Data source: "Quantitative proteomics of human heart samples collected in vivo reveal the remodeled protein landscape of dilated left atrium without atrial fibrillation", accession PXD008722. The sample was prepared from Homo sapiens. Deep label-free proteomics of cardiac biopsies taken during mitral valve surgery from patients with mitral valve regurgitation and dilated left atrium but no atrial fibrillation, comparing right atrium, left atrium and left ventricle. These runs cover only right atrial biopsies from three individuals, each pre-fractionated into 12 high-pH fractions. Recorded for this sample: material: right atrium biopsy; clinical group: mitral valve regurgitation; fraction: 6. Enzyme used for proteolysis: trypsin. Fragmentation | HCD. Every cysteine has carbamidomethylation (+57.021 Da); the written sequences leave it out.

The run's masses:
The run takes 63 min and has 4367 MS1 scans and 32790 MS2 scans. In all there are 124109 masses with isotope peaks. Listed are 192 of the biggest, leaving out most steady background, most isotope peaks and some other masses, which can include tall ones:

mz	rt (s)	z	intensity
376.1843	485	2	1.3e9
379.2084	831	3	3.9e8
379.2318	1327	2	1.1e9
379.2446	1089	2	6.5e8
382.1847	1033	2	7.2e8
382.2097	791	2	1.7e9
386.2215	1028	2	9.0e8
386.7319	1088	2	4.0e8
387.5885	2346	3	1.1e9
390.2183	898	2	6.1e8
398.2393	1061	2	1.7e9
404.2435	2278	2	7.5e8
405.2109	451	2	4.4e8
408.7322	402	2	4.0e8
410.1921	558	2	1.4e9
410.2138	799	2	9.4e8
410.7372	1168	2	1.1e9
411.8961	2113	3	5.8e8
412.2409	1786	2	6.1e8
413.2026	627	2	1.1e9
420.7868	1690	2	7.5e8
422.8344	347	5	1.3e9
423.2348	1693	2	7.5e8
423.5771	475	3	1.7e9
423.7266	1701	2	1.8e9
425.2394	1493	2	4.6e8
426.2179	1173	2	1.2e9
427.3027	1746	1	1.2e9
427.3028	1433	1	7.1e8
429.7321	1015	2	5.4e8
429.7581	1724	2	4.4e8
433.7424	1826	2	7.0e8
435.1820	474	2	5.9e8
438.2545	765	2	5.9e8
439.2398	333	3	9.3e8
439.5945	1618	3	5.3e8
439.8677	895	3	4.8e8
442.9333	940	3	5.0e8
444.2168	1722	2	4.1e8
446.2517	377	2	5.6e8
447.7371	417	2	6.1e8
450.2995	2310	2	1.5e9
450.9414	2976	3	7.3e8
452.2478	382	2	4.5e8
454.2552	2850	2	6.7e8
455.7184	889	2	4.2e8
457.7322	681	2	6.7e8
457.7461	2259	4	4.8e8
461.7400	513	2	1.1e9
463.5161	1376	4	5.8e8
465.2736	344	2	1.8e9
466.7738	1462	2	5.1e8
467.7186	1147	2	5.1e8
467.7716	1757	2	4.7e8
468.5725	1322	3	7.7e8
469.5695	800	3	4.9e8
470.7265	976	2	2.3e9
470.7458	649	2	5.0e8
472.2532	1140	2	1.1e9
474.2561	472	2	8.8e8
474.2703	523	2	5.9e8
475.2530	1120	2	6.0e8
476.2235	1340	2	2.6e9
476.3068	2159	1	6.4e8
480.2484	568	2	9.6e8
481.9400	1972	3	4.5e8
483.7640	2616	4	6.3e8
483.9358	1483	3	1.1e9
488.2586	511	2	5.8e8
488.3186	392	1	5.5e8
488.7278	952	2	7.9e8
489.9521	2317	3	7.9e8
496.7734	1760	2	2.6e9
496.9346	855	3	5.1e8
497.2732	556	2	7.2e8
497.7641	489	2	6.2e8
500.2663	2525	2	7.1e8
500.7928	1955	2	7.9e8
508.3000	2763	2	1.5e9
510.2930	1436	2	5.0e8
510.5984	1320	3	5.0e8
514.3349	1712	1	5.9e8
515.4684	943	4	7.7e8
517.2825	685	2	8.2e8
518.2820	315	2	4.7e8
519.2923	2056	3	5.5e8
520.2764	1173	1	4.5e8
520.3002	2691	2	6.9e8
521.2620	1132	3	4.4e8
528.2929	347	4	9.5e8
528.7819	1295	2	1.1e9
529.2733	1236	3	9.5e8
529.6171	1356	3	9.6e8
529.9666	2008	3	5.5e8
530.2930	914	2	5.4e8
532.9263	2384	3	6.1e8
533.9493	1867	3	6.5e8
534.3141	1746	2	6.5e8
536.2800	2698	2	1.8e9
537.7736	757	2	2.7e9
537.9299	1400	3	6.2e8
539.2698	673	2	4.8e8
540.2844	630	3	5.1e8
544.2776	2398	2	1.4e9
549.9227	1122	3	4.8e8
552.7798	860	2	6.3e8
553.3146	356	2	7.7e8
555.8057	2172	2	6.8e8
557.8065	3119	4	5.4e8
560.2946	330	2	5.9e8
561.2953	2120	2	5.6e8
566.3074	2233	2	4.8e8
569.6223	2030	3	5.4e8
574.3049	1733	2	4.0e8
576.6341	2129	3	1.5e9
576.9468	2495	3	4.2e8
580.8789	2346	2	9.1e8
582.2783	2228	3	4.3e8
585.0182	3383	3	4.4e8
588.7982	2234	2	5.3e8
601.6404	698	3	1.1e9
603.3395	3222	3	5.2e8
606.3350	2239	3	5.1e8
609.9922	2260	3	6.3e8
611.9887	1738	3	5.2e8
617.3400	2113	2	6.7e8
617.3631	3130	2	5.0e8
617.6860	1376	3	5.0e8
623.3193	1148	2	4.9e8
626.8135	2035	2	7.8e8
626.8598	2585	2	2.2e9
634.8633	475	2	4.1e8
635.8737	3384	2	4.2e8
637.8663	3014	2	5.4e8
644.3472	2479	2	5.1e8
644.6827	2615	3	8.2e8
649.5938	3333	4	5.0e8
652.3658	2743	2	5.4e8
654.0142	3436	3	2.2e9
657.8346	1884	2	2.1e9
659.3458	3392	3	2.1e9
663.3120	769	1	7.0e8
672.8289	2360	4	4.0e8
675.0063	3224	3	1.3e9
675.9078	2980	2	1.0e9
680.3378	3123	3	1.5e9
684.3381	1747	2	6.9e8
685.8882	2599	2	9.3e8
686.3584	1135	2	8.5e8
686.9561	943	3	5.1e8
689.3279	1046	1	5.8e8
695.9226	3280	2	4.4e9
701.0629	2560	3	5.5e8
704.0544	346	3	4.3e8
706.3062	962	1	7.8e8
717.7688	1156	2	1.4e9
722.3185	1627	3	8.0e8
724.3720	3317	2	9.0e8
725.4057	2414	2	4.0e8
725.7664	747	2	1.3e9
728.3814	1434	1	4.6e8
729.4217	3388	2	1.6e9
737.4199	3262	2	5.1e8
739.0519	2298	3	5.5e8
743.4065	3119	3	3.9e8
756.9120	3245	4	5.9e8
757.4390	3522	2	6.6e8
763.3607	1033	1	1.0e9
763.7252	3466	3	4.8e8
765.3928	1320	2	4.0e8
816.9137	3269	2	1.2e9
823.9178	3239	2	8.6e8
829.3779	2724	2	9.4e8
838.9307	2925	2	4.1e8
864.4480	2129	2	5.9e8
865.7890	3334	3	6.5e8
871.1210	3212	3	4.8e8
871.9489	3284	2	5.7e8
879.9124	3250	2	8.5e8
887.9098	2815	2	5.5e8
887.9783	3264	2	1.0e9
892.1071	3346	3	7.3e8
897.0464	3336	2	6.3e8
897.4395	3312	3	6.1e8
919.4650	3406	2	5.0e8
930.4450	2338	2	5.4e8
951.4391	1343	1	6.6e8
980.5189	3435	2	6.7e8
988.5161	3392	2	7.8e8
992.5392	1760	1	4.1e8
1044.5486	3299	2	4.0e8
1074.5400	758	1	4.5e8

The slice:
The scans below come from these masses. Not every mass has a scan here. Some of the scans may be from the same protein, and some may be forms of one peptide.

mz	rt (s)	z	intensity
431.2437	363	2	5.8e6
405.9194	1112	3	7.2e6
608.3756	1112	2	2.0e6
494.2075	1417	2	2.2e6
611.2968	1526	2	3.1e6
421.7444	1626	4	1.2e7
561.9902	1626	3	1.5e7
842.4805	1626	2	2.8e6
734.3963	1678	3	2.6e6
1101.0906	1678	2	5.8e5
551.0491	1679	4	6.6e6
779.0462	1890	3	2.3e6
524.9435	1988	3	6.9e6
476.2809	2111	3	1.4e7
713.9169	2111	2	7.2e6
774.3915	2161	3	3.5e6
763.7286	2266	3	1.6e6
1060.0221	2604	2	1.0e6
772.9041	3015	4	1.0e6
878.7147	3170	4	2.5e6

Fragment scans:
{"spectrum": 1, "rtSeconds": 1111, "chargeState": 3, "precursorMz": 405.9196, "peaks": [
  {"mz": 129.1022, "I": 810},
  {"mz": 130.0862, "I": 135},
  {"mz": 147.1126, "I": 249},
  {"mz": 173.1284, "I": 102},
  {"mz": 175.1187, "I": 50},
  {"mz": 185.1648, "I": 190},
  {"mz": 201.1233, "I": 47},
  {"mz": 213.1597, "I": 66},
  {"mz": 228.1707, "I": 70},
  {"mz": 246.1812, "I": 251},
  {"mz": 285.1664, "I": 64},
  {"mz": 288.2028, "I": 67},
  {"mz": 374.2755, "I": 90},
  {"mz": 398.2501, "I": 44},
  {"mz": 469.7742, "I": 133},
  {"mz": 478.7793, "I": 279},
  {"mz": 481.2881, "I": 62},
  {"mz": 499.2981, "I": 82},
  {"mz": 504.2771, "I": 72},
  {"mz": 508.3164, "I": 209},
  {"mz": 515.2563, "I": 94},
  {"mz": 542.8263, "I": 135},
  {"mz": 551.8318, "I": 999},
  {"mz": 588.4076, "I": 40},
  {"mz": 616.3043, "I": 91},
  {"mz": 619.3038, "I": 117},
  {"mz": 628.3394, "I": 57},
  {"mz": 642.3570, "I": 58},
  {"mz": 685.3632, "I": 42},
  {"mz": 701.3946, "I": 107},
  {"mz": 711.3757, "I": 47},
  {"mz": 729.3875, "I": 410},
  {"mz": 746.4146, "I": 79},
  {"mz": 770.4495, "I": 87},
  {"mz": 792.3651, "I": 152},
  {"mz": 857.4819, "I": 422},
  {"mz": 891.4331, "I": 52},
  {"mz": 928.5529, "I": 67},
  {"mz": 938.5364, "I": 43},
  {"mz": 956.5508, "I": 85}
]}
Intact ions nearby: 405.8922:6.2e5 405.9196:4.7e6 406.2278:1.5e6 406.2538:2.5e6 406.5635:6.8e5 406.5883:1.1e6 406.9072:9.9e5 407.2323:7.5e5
Assignments: 551.8318: y10++, 129.1022: y1-H2O, 729.3875: b7, 246.1812: y2, 147.1126: y1, 508.3164: y9++, 542.8263: y10-H2O++, 130.0862: y1-NH3, 701.3946: a7, 173.1284: a2, 374.2755: y3, 228.1707: y2-H2O, 628.3394: b6, 711.3757: b7-H2O, 201.1233: b2, 588.4076: y5
Plausible peptides:
- LSVRGDTIKVK: 99%
Source protein: Titin (TTN, Q8WZ42)
Likely also present: RQITVDSEIR, charge 3, m/z 406.23; its peaks: 175.1187: y1, 285.1664: b2, 288.2028: y2, 398.2501: b3, 499.2981: b4, 504.2771: y4, 619.3038: y5

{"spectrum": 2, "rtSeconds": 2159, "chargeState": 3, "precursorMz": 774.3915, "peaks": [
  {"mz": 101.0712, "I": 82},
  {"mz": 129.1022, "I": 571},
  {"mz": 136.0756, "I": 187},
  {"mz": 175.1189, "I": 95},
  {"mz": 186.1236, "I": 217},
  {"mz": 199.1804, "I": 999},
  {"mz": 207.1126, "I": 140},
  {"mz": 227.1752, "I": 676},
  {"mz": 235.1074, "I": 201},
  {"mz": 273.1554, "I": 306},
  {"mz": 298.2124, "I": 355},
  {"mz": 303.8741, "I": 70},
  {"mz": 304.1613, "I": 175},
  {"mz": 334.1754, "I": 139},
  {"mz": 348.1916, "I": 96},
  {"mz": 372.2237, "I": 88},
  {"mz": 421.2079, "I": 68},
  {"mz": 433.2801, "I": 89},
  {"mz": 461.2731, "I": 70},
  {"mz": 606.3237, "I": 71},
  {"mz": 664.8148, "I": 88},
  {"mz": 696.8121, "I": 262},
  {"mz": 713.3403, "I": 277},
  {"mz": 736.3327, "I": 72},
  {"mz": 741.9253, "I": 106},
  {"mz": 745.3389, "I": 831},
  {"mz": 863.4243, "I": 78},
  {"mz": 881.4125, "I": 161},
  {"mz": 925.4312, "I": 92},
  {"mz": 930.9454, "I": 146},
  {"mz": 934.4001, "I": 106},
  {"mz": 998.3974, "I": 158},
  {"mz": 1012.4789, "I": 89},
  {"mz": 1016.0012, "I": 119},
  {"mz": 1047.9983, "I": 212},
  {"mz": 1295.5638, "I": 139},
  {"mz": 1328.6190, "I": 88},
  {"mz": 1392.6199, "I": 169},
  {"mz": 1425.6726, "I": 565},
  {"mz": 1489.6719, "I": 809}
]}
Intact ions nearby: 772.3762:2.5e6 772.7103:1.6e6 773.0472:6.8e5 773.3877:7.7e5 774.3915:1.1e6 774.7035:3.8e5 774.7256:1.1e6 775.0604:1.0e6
Assignments: 199.1804: a2, 745.3389: y12++, 1489.6719: y12, 227.1752: b2, 1425.6726: y12-CH4SO, 298.2124: b3, 273.1554: internal SGK, 713.3403: y12-CH4SO++, 696.8121: y11++, 186.1236: internal GK, 1047.9983: y18++, 235.1074: internal AY, 136.0756: Imm-Y, 304.1613: y2, 1392.6199: y11, 881.4125: y15++, 998.3974: y7, 930.9454: y16++, 207.1126: internal AY-CO, 1295.5638: y10, 334.1754: internal AYV, 1016.0012: y18-CH4SO++, 934.4001: y7-CH4SO, 348.1916: internal IAY, 175.1189: y1, 433.2801: a4, 1012.4789: y17++, 664.8148: y11-CH4SO++, 372.2237: internal VSGK, 1328.6190: y11-CH4SO, 736.3327: y12-H2O++, 461.2731: b4, 421.2079: internal AYVS
Plausible peptides:
- IIAYVSGKPPPTVTW(diox)NM(ox)NER: 85%
- something else: 15%
Source protein: Titin (TTN, Q8WZ42)

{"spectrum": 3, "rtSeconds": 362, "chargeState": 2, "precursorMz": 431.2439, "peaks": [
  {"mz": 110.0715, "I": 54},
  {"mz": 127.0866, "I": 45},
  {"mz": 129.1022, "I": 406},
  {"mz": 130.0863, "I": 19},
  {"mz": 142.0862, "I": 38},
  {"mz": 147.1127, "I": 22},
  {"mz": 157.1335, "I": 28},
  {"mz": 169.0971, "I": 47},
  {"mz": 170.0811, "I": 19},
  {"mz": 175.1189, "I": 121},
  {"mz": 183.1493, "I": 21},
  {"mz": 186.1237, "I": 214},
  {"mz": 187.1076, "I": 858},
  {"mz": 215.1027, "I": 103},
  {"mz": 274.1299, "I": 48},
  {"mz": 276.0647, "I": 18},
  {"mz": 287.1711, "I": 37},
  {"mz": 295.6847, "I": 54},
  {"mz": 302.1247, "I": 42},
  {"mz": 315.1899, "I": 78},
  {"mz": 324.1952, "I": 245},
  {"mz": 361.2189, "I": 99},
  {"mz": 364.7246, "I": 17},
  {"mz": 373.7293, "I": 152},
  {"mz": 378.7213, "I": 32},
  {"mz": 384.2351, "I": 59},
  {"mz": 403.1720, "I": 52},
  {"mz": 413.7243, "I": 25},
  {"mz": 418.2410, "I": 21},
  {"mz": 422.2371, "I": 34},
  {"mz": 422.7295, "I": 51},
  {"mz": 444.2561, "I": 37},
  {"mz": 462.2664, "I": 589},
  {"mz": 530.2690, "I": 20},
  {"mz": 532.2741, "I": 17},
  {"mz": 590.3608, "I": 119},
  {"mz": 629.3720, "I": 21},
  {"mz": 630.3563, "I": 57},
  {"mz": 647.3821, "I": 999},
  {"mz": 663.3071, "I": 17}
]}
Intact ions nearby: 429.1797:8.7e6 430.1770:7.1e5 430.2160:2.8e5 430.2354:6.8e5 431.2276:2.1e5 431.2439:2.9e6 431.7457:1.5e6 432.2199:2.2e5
Assignments: 647.3821: y6, 187.1076: a2, 462.2664: y4, 324.1952: y6++, 186.1237: internal GK, 373.7293: y7++, 175.1189: y1, 590.3608: y5, 215.1027: b2, 361.2189: y3, 315.1899: y6-H2O++, 630.3563: y6-NH3, 295.6847: y5++, 422.7295: p-NH3++, 444.2561: y4-H2O, 287.1711: y5-NH3++, 422.2371: p-H2O++, 629.3720: y6-H2O, 364.7246: y7-H2O++
Plausible peptides:
- DVGKTSVR: 99%
Source protein: Titin (TTN, Q8WZ42)

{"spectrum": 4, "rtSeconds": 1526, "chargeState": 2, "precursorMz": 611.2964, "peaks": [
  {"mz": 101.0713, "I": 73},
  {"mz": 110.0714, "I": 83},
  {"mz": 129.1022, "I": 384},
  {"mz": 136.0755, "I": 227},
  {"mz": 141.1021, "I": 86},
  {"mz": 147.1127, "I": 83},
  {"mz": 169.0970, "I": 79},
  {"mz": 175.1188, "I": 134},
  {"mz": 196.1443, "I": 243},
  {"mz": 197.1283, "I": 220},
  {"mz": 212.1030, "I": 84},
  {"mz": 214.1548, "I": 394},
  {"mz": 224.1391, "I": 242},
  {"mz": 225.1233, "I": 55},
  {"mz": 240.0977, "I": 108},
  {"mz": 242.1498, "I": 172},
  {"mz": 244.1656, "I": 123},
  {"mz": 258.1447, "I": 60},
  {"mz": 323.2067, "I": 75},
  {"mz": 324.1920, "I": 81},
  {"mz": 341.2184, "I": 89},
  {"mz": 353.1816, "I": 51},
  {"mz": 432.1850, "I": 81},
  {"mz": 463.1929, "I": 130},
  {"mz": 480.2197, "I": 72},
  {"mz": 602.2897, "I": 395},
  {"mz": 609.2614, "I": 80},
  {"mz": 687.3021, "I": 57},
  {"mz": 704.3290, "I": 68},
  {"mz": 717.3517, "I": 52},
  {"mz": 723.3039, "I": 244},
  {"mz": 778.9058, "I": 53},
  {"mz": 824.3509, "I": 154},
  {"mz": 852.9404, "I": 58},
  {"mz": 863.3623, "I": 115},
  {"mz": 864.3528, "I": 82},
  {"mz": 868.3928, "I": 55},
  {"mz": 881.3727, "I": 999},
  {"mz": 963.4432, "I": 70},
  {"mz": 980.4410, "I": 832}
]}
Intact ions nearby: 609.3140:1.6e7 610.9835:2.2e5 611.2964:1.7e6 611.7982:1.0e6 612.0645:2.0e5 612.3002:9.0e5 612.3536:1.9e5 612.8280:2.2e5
Assignments: 881.3727: y7, 980.4410: y8, 602.2897: p-H2O++, 214.1548: a2, 723.3039: y5, 224.1391: b2-H2O, 242.1498: b2, 824.3509: y6, 175.1188: y1, 463.1929: y3-NH3, 863.3623: y7-H2O, 341.2184: b3, 864.3528: y7-NH3, 324.1920: b3-NH3, 432.1850: y7-H2O++, 609.2614: y4, 323.2067: b3-H2O, 101.0713: a1, 480.2197: y3, 258.1447: internal VGT, 225.1233: b2-NH3
Plausible peptides:
- QLVGTNEW(diox)SR: 90%
Source protein: Titin (TTN, Q8WZ42)

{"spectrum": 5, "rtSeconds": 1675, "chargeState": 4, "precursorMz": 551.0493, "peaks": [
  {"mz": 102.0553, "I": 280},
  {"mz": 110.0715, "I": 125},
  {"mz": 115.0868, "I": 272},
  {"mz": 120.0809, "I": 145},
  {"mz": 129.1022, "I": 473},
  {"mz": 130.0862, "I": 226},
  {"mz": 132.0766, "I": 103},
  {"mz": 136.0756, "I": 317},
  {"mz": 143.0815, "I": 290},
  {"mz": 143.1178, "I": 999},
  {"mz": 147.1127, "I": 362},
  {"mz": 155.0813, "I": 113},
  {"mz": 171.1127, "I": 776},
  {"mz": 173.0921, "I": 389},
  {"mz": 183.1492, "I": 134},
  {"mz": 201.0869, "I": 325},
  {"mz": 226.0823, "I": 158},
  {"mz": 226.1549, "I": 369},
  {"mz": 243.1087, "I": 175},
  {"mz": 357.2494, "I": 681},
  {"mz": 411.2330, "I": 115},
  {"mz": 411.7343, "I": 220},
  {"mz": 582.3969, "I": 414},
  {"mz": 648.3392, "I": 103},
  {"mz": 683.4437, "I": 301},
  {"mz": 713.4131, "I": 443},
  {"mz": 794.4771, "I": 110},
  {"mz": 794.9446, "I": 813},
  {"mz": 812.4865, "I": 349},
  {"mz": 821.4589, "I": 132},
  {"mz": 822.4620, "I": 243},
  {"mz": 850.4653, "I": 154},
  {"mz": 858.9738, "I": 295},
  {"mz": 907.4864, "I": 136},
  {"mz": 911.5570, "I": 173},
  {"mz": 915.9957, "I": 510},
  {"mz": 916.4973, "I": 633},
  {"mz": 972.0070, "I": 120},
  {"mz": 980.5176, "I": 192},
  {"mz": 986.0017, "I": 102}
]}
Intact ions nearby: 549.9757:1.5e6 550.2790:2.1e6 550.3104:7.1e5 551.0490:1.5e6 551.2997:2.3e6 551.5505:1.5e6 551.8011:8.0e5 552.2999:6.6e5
Assignments: 143.1178: a2, 794.9446: y14++, 171.1127: b2, 357.2494: y3, 916.4973: y16++ isotope, 915.9957: y16++, 129.1022: y1-H2O, 713.4131: y13++, 582.3969: y5, 173.0921: internal AE-CO, 226.1549: internal PK, 147.1127: y1, 812.4865: y7, 201.0869: internal AE, 136.0756: Imm-Y, 683.4437: y6, 858.9738: y15++, 143.0815: internal AA, 102.0553: Imm-E, 115.0868: internal AA-CO, 130.0862: y1-NH3, 980.5176: y17++, 243.1087: internal NQ, 911.5570: y8, 850.4653: y15-NH3++, 120.0809: Imm-F, 907.4864: y16-NH3++, 972.0070: y17-NH3++, 155.0813: internal GP, 794.4771: y7-H2O
Plausible peptides:
- VAAENQYGRGPFVETPKPIK: 99%
Source protein: Titin (TTN, Q8WZ42)

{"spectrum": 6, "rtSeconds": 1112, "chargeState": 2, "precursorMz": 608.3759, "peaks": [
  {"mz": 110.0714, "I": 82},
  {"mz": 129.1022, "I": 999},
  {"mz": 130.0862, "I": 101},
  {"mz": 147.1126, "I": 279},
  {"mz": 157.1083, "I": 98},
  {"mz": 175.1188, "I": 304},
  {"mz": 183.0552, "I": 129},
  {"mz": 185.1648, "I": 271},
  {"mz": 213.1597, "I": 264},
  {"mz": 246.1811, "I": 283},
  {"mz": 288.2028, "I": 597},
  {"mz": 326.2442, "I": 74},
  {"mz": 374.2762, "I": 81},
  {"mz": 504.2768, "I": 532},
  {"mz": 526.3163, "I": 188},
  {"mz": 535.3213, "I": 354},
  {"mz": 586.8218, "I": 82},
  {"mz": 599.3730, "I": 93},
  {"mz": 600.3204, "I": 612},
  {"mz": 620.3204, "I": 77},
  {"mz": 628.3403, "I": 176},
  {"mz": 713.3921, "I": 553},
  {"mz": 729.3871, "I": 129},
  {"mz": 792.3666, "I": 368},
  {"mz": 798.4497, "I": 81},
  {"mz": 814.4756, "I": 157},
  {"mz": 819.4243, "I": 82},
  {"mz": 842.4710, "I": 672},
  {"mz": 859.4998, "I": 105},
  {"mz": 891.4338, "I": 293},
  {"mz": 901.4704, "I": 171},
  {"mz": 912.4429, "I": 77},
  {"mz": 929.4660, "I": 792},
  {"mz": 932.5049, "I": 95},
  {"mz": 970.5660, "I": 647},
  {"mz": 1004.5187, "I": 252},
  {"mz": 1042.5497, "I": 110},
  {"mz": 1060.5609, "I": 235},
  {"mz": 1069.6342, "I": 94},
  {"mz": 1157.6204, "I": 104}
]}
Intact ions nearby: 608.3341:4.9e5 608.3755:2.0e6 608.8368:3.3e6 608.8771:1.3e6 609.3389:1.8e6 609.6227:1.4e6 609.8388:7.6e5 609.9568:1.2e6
The same neutral mass as scan 1, at another charge and at about the same time. Shared peaks include that scan's b6, b7, y1, y2 and y3.
Assignments: 129.1022: y1-H2O, 842.4710: b8, 970.5660: b9, 535.3213: b10++, 246.1811: y2, 147.1126: y1, 526.3163: b10-H2O++, 628.3403: b6, 814.4756: a8, 729.3871: b7, 130.0862: y1-NH3, 1069.6342: b10, 599.3730: p-H2O++, 374.2762: y3
Plausible peptides:
- LSVRGDTIKVK: 98%
Source protein: Titin (TTN, Q8WZ42)
Likely also present: RQITVDSEIR, charge 2, m/z 608.84; its peaks: 175.1188: y1, 288.2028: y2, 504.2768: y4, 713.3921: b6, 819.4243: y7, 929.4660: b8, 932.5049: y8, 1042.5497: b9, 1060.5609: y9

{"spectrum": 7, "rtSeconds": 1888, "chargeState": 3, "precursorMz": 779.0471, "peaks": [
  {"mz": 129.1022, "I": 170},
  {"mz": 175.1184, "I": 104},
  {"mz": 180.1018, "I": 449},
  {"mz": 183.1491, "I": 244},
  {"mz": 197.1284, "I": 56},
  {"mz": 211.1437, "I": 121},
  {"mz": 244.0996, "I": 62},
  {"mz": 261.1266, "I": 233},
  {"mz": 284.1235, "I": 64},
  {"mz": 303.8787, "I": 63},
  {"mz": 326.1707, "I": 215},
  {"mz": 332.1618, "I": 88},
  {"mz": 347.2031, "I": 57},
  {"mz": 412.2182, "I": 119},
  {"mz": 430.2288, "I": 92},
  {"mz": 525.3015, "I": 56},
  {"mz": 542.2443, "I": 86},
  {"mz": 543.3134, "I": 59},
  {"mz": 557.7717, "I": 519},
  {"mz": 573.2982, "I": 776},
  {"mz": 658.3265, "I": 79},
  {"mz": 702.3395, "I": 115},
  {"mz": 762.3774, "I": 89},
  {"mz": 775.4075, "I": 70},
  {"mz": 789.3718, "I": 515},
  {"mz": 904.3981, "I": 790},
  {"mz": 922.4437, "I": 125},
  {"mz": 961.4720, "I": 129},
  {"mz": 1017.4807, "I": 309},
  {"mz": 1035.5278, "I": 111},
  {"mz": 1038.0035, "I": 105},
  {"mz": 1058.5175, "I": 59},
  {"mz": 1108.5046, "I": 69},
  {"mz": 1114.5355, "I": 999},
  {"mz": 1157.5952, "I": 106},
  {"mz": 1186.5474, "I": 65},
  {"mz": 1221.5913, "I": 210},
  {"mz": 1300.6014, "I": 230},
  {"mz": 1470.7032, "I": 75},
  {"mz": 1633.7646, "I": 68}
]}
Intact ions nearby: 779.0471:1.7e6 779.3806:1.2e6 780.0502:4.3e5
Assignments: 1114.5355: y10, 904.3981: y8, 573.2982: y5, 557.7717: y10++, 789.3718: y7, 1017.4807: y9, 183.1491: internal PL-CO, 261.1266: b2, 1300.6014: y12, 326.1707: internal PLD, 1221.5913: b11, 922.4437: b8, 211.1437: internal PL, 702.3395: y6, 1035.5278: b9, 1157.5952: b11-CH4SO, 1038.0035: y19++, 175.1184: y1, 332.1618: b3, 542.2443: internal PLDSE, 1470.7032: y14, 284.1235: internal GEP, 347.2031: y3, 197.1284: b2-CH4SO
Plausible peptides:
- IM(ox)AQNKYGIGEPLDSEPETAR: 99%
Source protein: Titin (TTN, Q8WZ42)

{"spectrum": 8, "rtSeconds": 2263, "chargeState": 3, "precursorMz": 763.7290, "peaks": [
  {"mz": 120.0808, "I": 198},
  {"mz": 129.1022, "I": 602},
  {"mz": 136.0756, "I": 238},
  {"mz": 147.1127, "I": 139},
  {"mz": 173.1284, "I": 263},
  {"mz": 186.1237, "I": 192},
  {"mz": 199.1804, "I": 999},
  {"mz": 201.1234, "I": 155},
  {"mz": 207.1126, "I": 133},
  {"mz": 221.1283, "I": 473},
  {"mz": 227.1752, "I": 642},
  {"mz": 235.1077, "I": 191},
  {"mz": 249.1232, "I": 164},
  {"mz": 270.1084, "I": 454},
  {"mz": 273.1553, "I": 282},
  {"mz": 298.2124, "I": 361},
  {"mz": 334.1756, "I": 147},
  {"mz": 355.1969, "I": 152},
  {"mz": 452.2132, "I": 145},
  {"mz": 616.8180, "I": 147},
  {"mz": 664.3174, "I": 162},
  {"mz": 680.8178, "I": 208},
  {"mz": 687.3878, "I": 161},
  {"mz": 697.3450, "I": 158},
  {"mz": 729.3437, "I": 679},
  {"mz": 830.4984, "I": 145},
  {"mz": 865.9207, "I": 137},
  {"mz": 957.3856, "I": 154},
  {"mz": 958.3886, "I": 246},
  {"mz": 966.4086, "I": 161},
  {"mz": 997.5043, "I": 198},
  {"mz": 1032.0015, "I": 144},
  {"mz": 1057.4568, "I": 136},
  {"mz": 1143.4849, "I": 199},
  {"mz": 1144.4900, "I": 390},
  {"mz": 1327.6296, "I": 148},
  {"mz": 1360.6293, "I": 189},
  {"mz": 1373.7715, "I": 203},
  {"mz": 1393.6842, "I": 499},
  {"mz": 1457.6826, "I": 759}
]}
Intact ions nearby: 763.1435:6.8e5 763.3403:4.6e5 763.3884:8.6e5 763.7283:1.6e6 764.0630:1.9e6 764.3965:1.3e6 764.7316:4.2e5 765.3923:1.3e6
Compared with scan 2, this peptide measures about 31.99 Da lighter. The peaks in common include that scan's b2 and b3. Shifted by that mass, divided by the ion's charge: that scan's y7 to 966.4086, y11 to 1360.6293, y11++ to 680.8178, y12 to 1457.6826, y12++ to 729.3437.
Assignments: 199.1804: a2, 1457.6826: y12, 729.3437: y12++, 227.1752: b2, 1393.6842: y12-CH4SO, 298.2124: b3, 273.1553: internal SGK, 136.0756: Imm-Y, 680.8178: y11++, 1360.6293: y11, 966.4086: y7, 697.3450: y12-CH4SO++, 334.1756: internal AYV, 1032.0015: y18++
Plausible peptides:
- IIAYVSGKPPPTVTWNM(ox)NER: 90%
Source protein: Titin (TTN, Q8WZ42)

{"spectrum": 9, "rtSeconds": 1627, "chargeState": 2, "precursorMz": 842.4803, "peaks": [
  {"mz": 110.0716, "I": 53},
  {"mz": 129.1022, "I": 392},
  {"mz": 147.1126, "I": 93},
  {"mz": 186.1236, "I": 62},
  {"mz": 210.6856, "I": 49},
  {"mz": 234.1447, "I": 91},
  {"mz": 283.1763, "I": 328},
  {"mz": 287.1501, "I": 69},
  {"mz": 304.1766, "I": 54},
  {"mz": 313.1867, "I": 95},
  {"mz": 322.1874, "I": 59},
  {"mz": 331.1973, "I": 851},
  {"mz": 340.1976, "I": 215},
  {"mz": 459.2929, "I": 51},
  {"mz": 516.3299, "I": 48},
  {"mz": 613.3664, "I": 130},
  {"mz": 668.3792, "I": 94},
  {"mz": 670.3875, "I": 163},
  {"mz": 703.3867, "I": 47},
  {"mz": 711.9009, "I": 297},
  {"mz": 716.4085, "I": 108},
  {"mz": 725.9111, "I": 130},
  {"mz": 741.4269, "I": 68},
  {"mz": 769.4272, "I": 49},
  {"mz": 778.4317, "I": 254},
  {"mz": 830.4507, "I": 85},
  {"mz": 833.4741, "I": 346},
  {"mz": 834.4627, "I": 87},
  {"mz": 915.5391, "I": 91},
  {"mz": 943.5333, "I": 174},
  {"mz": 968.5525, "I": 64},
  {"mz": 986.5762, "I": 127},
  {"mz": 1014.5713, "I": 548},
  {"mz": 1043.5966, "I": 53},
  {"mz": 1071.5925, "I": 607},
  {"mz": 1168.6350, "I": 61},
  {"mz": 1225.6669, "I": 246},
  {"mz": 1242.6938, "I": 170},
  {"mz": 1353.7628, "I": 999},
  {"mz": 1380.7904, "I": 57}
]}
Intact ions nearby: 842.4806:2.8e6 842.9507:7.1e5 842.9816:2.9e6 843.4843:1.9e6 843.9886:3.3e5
Assignments: 1353.7628: b13, 331.1973: y3, 1071.5925: b10, 1014.5713: b9, 129.1022: y1-H2O, 833.4741: p-H2O++, 283.1763: internal PGK, 1225.6669: b12, 340.1976: internal GPGK, 943.5333: b8, 670.3875: y7, 725.9111: b14++, 613.3664: y6, 986.5762: a9, 716.4085: b6, 313.1867: y3-H2O, 668.3792: b13-H2O++, 147.1126: y1, 234.1447: y2, 915.5391: a8, 830.4507: b7, 287.1501: b2-NH3, 741.4269: y8, 968.5525: y10, 186.1236: internal GK, 1380.7904: y14, 304.1766: b2, 1043.5966: a10, 459.2929: y4, 769.4272: b15++, 516.3299: b4
Plausible peptides:
- FRVLAENLAGPGKPSK: 99%
Source protein: Titin (TTN, Q8WZ42)

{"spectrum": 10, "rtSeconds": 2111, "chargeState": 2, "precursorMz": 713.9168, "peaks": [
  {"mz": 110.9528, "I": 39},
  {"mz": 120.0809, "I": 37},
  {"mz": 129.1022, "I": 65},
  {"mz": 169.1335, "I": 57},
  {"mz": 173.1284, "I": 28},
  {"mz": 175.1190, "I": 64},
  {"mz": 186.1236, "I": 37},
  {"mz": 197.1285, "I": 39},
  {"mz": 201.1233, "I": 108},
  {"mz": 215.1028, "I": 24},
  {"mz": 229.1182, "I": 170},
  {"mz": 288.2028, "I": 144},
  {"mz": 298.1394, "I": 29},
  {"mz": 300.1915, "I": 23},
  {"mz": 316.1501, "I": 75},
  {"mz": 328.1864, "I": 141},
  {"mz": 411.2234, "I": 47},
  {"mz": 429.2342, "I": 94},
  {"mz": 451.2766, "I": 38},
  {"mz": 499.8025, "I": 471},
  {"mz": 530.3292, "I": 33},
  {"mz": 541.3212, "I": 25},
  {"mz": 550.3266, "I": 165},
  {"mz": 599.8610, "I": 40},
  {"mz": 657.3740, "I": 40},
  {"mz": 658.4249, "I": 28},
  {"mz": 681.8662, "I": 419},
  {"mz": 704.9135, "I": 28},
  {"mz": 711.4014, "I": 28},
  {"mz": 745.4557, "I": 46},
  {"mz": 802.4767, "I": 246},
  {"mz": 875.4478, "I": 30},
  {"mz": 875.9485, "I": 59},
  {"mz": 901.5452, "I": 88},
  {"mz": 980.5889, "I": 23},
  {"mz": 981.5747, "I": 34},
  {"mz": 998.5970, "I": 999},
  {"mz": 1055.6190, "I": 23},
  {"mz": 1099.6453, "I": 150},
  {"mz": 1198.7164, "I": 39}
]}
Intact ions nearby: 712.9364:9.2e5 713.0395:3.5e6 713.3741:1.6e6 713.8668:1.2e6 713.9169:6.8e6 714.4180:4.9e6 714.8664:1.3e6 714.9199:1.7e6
Assignments: 998.5970: y9, 499.8025: y9++, 802.4767: y7, 229.1182: b2, 550.3266: y10++, 1099.6453: y10, 288.2028: y2, 328.1864: b3, 201.1233: a2, 429.2342: b4, 901.5452: y8, 316.1501: internal DVT, 175.1190: y1, 169.1335: internal PV-CO, 411.2234: b4-H2O, 745.4557: y6, 657.3740: y12++, 599.8610: y11++, 197.1285: internal PV, 1198.7164: y11, 451.2766: y8++, 981.5747: y9-NH3, 530.3292: y4, 298.1394: internal DVT-H2O, 704.9135: p-H2O++, 658.4249: y5, 541.3212: y10-H2O++, 215.1028: internal DV, 980.5889: y9-H2O, 300.1915: a3
Plausible peptides:
- IDVTPVGSKLEIR: 99%
Source protein: Titin (TTN, Q8WZ42)

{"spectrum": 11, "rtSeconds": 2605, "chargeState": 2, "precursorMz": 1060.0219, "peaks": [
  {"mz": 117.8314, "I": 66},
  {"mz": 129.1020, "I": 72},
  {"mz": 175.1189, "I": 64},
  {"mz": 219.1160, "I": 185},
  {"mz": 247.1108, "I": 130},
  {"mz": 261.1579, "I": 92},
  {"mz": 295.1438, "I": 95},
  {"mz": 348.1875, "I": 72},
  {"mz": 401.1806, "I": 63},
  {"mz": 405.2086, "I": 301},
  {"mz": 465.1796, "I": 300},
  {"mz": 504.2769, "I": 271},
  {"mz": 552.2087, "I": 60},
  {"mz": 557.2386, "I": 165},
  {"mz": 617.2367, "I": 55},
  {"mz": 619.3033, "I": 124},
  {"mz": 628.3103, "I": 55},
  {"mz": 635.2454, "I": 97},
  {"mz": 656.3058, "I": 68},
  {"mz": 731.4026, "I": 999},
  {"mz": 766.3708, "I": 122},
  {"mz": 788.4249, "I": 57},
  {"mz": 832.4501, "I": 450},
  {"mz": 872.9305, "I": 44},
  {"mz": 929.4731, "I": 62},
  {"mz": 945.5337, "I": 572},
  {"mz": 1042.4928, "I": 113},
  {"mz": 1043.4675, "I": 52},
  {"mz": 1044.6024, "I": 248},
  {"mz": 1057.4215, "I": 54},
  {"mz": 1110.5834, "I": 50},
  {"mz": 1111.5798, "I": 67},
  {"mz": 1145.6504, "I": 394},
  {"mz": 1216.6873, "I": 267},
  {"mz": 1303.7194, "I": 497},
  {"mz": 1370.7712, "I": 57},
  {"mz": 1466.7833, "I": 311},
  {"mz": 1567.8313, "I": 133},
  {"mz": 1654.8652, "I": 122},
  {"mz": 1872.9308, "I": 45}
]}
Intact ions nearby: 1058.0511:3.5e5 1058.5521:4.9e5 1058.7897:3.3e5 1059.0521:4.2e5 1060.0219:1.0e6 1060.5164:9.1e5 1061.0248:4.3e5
Assignments: 731.4026: y7, 945.5337: y9, 1303.7194: y13, 832.4501: y8, 1145.6504: y11, 1466.7833: y14, 465.1796: b3, 1216.6873: y12, 1044.6024: y10, 219.1160: a2, 1567.8313: y15, 247.1108: b2, 1654.8652: y16, 635.2454: b5-H2O, 175.1189: y1, 401.1806: b3-CH4SO, 552.2087: b4, 1057.4215: b9-H2O, 1872.9308: y17
Plausible peptides:
- M(ox)VW(diox)STYSATVLTPGTTVTR: 90%
Source protein: Titin (TTN, Q8WZ42)

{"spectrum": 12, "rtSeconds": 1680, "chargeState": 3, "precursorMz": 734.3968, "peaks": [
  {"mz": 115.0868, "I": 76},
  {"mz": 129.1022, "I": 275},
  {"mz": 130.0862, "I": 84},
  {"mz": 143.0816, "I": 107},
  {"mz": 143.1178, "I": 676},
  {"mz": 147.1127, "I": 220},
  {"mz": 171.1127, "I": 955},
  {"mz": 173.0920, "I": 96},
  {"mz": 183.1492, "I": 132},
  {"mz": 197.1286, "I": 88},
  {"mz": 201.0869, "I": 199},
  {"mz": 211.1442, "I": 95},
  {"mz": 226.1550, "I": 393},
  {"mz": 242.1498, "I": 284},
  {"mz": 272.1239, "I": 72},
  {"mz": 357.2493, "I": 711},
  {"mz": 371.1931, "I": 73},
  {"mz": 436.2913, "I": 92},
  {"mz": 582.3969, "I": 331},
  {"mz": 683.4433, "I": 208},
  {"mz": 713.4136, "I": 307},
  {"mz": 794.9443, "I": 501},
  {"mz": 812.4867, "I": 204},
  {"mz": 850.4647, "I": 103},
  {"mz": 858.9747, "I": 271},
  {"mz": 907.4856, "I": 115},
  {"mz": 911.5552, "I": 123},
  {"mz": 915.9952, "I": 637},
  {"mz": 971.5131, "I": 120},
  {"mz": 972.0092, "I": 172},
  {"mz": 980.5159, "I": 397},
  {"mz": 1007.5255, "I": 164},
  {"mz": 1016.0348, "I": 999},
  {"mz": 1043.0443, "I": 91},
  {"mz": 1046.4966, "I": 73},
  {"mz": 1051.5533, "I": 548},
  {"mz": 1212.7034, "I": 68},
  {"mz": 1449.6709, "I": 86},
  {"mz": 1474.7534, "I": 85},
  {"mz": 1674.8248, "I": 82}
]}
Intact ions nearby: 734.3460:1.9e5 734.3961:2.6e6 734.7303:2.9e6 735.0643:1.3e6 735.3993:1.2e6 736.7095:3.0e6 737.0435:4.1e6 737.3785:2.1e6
Same neutral mass as scan 5, at another charge and at about the same time. Recurring here: scan 5's y6, y7, y8, y13++, y14++, y15++, y16++ and y17++.
Assignments: 1016.0348: y18++, 171.1127: b2, 357.2493: y3, 143.1178: a2, 915.9952: y16++, 1051.5533: y19++, 794.9443: y14++, 980.5159: y17++, 226.1550: internal PK, 582.3969: y5, 713.4136: y13++, 242.1498: b3, 129.1022: y1-H2O, 858.9747: y15++, 147.1127: y1, 683.4433: y6, 812.4867: y7, 201.0869: internal AE, 972.0092: y17-NH3++, 1007.5255: y18-NH3++, 183.1492: internal PI-CO, 911.5552: y8, 907.4856: y16-NH3++, 143.0816: internal AA, 850.4647: y15-NH3++, 173.0920: internal AE-CO, 211.1442: internal PI, 436.2913: internal PKPI, 1043.0443: y19-NH3++, 130.0862: y1-NH3, 115.0868: internal AA-CO, 1046.4966: b10, 371.1931: b4, 272.1239: internal AAE, 1212.7034: y11
Plausible peptides:
- VAAENQYGRGPFVETPKPIK: 99%
Source protein: Titin (TTN, Q8WZ42)

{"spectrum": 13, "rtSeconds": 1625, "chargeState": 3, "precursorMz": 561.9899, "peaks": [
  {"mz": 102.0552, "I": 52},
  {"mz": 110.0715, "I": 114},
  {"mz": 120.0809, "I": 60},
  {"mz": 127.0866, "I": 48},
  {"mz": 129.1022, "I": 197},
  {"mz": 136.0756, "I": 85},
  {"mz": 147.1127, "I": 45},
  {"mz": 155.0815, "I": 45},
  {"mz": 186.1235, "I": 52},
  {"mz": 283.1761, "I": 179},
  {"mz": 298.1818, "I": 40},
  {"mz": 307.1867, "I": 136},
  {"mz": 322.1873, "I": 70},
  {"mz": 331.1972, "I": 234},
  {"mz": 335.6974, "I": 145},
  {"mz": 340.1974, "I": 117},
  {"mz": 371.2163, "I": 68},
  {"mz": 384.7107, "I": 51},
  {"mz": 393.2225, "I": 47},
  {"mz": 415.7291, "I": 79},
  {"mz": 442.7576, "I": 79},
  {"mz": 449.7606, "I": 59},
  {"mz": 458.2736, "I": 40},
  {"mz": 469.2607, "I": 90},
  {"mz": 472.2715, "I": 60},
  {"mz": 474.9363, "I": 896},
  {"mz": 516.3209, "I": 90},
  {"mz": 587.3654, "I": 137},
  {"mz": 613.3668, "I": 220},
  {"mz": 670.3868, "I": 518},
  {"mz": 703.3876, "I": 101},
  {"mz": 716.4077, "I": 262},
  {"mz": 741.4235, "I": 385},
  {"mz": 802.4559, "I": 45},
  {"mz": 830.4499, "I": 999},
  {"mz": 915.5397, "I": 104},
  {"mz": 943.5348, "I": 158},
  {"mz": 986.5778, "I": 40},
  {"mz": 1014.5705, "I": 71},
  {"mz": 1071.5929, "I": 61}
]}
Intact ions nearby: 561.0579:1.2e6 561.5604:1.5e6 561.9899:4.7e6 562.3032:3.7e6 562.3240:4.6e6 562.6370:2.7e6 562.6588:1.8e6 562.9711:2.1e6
The same neutral mass as scan 9, at another charge and at about the same time. Shared peaks include that scan's b8, b9, b10, y1, y3, y6, y7 and y8.
Assignments: 830.4499: b7, 670.3868: y7, 741.4235: y8, 716.4077: b6, 331.1972: y3, 613.3668: y6, 129.1022: y1-H2O, 283.1761: internal PGK, 943.5348: b8, 335.6974: y7++, 587.3654: b5, 307.1867: y6++, 340.1974: internal GPGK, 915.5397: a8, 415.7291: b7++, 1014.5705: b9, 371.2163: y8++, 1071.5929: b10, 120.0809: Imm-F, 472.2715: b8++, 102.0552: Imm-E, 186.1235: internal GK, 127.0866: internal GP-CO, 802.4559: a7, 147.1127: y1, 155.0815: internal GP, 298.1818: y6-H2O++, 986.5778: a9
Plausible peptides:
- FRVLAENLAGPGKPSK: 99%
Source protein: Titin (TTN, Q8WZ42)

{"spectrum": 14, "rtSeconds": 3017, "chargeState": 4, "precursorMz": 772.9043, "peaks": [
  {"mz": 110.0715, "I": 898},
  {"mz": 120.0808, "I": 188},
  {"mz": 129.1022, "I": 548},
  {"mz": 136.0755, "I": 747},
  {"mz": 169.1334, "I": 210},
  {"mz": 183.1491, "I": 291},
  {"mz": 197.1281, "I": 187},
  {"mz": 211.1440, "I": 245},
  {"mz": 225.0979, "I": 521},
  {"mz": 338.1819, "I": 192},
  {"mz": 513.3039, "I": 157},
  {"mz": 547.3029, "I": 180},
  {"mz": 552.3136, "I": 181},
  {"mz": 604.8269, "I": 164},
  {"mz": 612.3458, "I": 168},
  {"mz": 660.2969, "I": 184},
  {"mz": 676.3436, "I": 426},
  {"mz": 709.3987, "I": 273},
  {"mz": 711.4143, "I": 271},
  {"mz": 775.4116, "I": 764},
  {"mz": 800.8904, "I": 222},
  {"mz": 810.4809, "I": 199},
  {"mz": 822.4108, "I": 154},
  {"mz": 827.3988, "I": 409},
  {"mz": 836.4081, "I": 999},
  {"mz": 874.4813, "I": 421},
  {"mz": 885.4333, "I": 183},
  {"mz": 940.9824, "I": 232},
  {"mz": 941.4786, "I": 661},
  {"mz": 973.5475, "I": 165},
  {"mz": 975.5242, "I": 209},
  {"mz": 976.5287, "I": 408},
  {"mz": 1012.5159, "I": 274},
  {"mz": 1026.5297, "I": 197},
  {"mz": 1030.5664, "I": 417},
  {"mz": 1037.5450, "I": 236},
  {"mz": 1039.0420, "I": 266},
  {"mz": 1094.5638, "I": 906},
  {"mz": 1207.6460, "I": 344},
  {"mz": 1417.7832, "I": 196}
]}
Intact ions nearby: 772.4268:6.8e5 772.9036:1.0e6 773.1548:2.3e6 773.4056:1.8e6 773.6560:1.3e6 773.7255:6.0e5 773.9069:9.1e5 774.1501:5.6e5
Assignments: 836.4081: b16++, 1094.5638: y9, 110.0715: Imm-H, 775.4116: y6, 136.0755: Imm-Y, 941.4786: b18++, 129.1022: y1-H2O, 225.0979: b2, 676.3436: y5, 874.4813: y7, 1030.5664: y9-CH4SO, 827.3988: b7, 1207.6460: y10, 183.1491: internal PI-CO, 1012.5159: b9, 709.3987: y12++, 711.4143: y6-CH4SO, 1039.0420: y19++, 211.1440: internal PI, 1037.5450: y8, 940.9824: y17++, 800.8904: b15++, 169.1334: internal PV-CO, 810.4809: y7-CH4SO, 1026.5297: b20++, 1417.7832: y12, 338.1819: b3, 197.1281: internal PV, 552.3136: b5, 547.3029: y4, 612.3458: y5-CH4SO, 973.5475: y8-CH4SO, 604.8269: b11++
Plausible peptides:
- HSITLGW(diox)GKPVYDGGAPIIGYVVEM(ox)RPK: 80%
- HSITLGW(diox)GKPVYDGGAPIIGYVVEMRP(ox)K: 5%
- something else: 15%
The peaks do not settle the modification site.
Source protein: Titin (TTN, Q8WZ42)

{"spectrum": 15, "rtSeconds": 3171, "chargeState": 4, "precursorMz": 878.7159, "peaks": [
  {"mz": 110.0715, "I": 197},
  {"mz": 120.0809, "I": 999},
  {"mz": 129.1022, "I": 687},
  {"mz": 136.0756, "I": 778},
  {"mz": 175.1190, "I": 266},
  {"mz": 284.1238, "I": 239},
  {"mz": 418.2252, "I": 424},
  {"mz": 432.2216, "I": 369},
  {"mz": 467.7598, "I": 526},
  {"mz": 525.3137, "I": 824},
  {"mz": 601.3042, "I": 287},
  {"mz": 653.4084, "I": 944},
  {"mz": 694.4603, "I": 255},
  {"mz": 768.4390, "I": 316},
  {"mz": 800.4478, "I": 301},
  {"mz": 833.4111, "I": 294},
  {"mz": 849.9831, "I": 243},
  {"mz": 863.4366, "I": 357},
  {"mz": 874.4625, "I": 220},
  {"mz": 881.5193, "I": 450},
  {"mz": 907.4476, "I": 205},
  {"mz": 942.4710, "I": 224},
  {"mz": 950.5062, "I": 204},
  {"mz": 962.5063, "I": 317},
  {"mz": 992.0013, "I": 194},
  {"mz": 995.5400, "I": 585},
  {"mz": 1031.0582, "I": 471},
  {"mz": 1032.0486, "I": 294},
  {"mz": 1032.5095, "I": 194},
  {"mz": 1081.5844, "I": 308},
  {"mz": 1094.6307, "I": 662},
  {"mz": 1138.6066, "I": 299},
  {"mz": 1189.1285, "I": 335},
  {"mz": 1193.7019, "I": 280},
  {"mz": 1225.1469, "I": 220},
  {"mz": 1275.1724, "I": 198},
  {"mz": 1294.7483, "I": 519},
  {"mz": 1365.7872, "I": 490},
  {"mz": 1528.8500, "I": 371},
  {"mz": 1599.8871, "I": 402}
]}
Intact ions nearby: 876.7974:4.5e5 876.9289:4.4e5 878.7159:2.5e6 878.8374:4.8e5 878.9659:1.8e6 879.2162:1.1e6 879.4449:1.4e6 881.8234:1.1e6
Assignments: 120.0809: Imm-F, 653.4084: y6, 525.3137: y5, 136.0756: Imm-Y, 1094.6307: y10, 995.5400: y19++, 1294.7483: y12, 1365.7872: y13, 1031.0582: y20++, 881.5193: y8, 1599.8871: y15, 1528.8500: y14, 432.2216: b8++, 863.4366: b8, 1189.1285: y23++, 962.5063: b9, 768.4390: y7, 1081.5844: y21++, 800.4478: y15++, 1138.6066: y22++, 833.4111: b17++, 601.3042: b6, 1193.7019: y11, 175.1190: y1, 849.9831: y16++, 1275.1724: y25++, 992.0013: b20++
Plausible peptides:
- RSDGGKYVVTATNTAGSFVAYATVNVLDKPGPVR picked at isotope +1: 99%
Source protein: Titin (TTN, Q8WZ42)

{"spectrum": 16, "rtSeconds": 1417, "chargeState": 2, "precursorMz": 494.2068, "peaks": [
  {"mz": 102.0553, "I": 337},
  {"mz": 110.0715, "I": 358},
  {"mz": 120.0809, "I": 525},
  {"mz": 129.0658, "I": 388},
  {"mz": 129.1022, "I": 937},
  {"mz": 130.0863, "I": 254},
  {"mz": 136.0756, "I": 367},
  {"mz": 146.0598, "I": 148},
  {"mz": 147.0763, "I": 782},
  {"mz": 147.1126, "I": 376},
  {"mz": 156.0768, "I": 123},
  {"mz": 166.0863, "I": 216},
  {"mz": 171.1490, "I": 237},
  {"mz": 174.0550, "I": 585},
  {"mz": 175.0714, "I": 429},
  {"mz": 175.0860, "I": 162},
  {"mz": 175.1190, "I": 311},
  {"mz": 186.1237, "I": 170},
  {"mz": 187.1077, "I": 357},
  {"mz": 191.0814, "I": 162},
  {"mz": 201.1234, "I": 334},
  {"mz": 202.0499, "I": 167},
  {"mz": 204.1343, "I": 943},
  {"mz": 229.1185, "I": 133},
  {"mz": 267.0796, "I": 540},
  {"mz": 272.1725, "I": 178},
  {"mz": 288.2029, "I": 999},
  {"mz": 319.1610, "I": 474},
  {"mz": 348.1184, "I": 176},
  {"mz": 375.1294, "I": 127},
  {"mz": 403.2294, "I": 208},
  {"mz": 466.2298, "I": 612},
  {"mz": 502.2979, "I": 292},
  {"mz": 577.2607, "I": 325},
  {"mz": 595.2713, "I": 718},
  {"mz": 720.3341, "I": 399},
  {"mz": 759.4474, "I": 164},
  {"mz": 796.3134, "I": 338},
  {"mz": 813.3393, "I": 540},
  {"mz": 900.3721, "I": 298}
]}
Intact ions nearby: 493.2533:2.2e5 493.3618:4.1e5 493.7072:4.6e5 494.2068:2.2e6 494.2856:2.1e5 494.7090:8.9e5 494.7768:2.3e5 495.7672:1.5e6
Assignments: 204.1343: y2, 129.1022: y1-H2O, 147.0763: a2, 595.2713: y5, 466.2298: y4, 813.3393: y6, 120.0809: Imm-F, 319.1610: y3, 175.0714: b2, 147.1126: y1, 187.1077: y2-NH3, 796.3134: y6-NH3, 102.0553: Imm-E, 577.2607: y5-H2O, 900.3721: y7, 130.0863: y1-NH3, 348.1184: internal W(diox)E, 186.1237: y2-H2O, 375.1294: b3-H2O
Plausible peptides:
- SSW(diox)EFDGK: 90%
Source protein: Titin (TTN, Q8WZ42)

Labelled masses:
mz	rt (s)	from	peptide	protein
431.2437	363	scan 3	DVGKTSVR	TTN
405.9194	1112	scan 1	LSVRGDTIKVK	TTN
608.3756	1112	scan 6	LSVRGDTIKVK	TTN
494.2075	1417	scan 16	SSW(diox)EFDGK	TTN
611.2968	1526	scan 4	QLVGTNEW(diox)SR	TTN
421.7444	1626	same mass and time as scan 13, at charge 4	FRVLAENLAGPGKPSK	TTN
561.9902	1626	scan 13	FRVLAENLAGPGKPSK	TTN
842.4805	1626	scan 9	FRVLAENLAGPGKPSK	TTN
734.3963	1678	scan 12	VAAENQYGRGPFVETPKPIK	TTN
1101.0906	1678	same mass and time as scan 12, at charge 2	VAAENQYGRGPFVETPKPIK	TTN
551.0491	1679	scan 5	VAAENQYGRGPFVETPKPIK	TTN
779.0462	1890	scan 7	IM(ox)AQNKYGIGEPLDSEPETAR	TTN
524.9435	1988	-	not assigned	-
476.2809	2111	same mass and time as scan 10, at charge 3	IDVTPVGSKLEIR	TTN
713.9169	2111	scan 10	IDVTPVGSKLEIR	TTN
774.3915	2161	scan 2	IIAYVSGKPPPTVTW(diox)NM(ox)NER	TTN
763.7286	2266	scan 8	IIAYVSGKPPPTVTWNM(ox)NER	TTN
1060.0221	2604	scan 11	M(ox)VW(diox)STYSATVLTPGTTVTR	TTN
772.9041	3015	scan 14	HSITLGW(diox)GKPVYDGGAPIIGYVVEM(ox)RPK (site uncertain)	TTN
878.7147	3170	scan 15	RSDGGKYVVTATNTAGSFVAYATVNVLDKPGPVR picked at isotope +1	TTN

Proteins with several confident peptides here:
- Scans 1, 2, 3, 4, 5, 6, 7, 8, 9, 10, 11, 12, 13, 14, 15 and 16: 12 peptides of Titin (TTN, Q8WZ42). These scans cover residues 14882-14897, 14921-14928, 15968-15977, 16328-16338, 16769-16776, 17218-17238, 17471-17490, 18192-18204, 18310-18329, 19195-19228, 19268-19286 and 19438-19465 of its 34350 residues.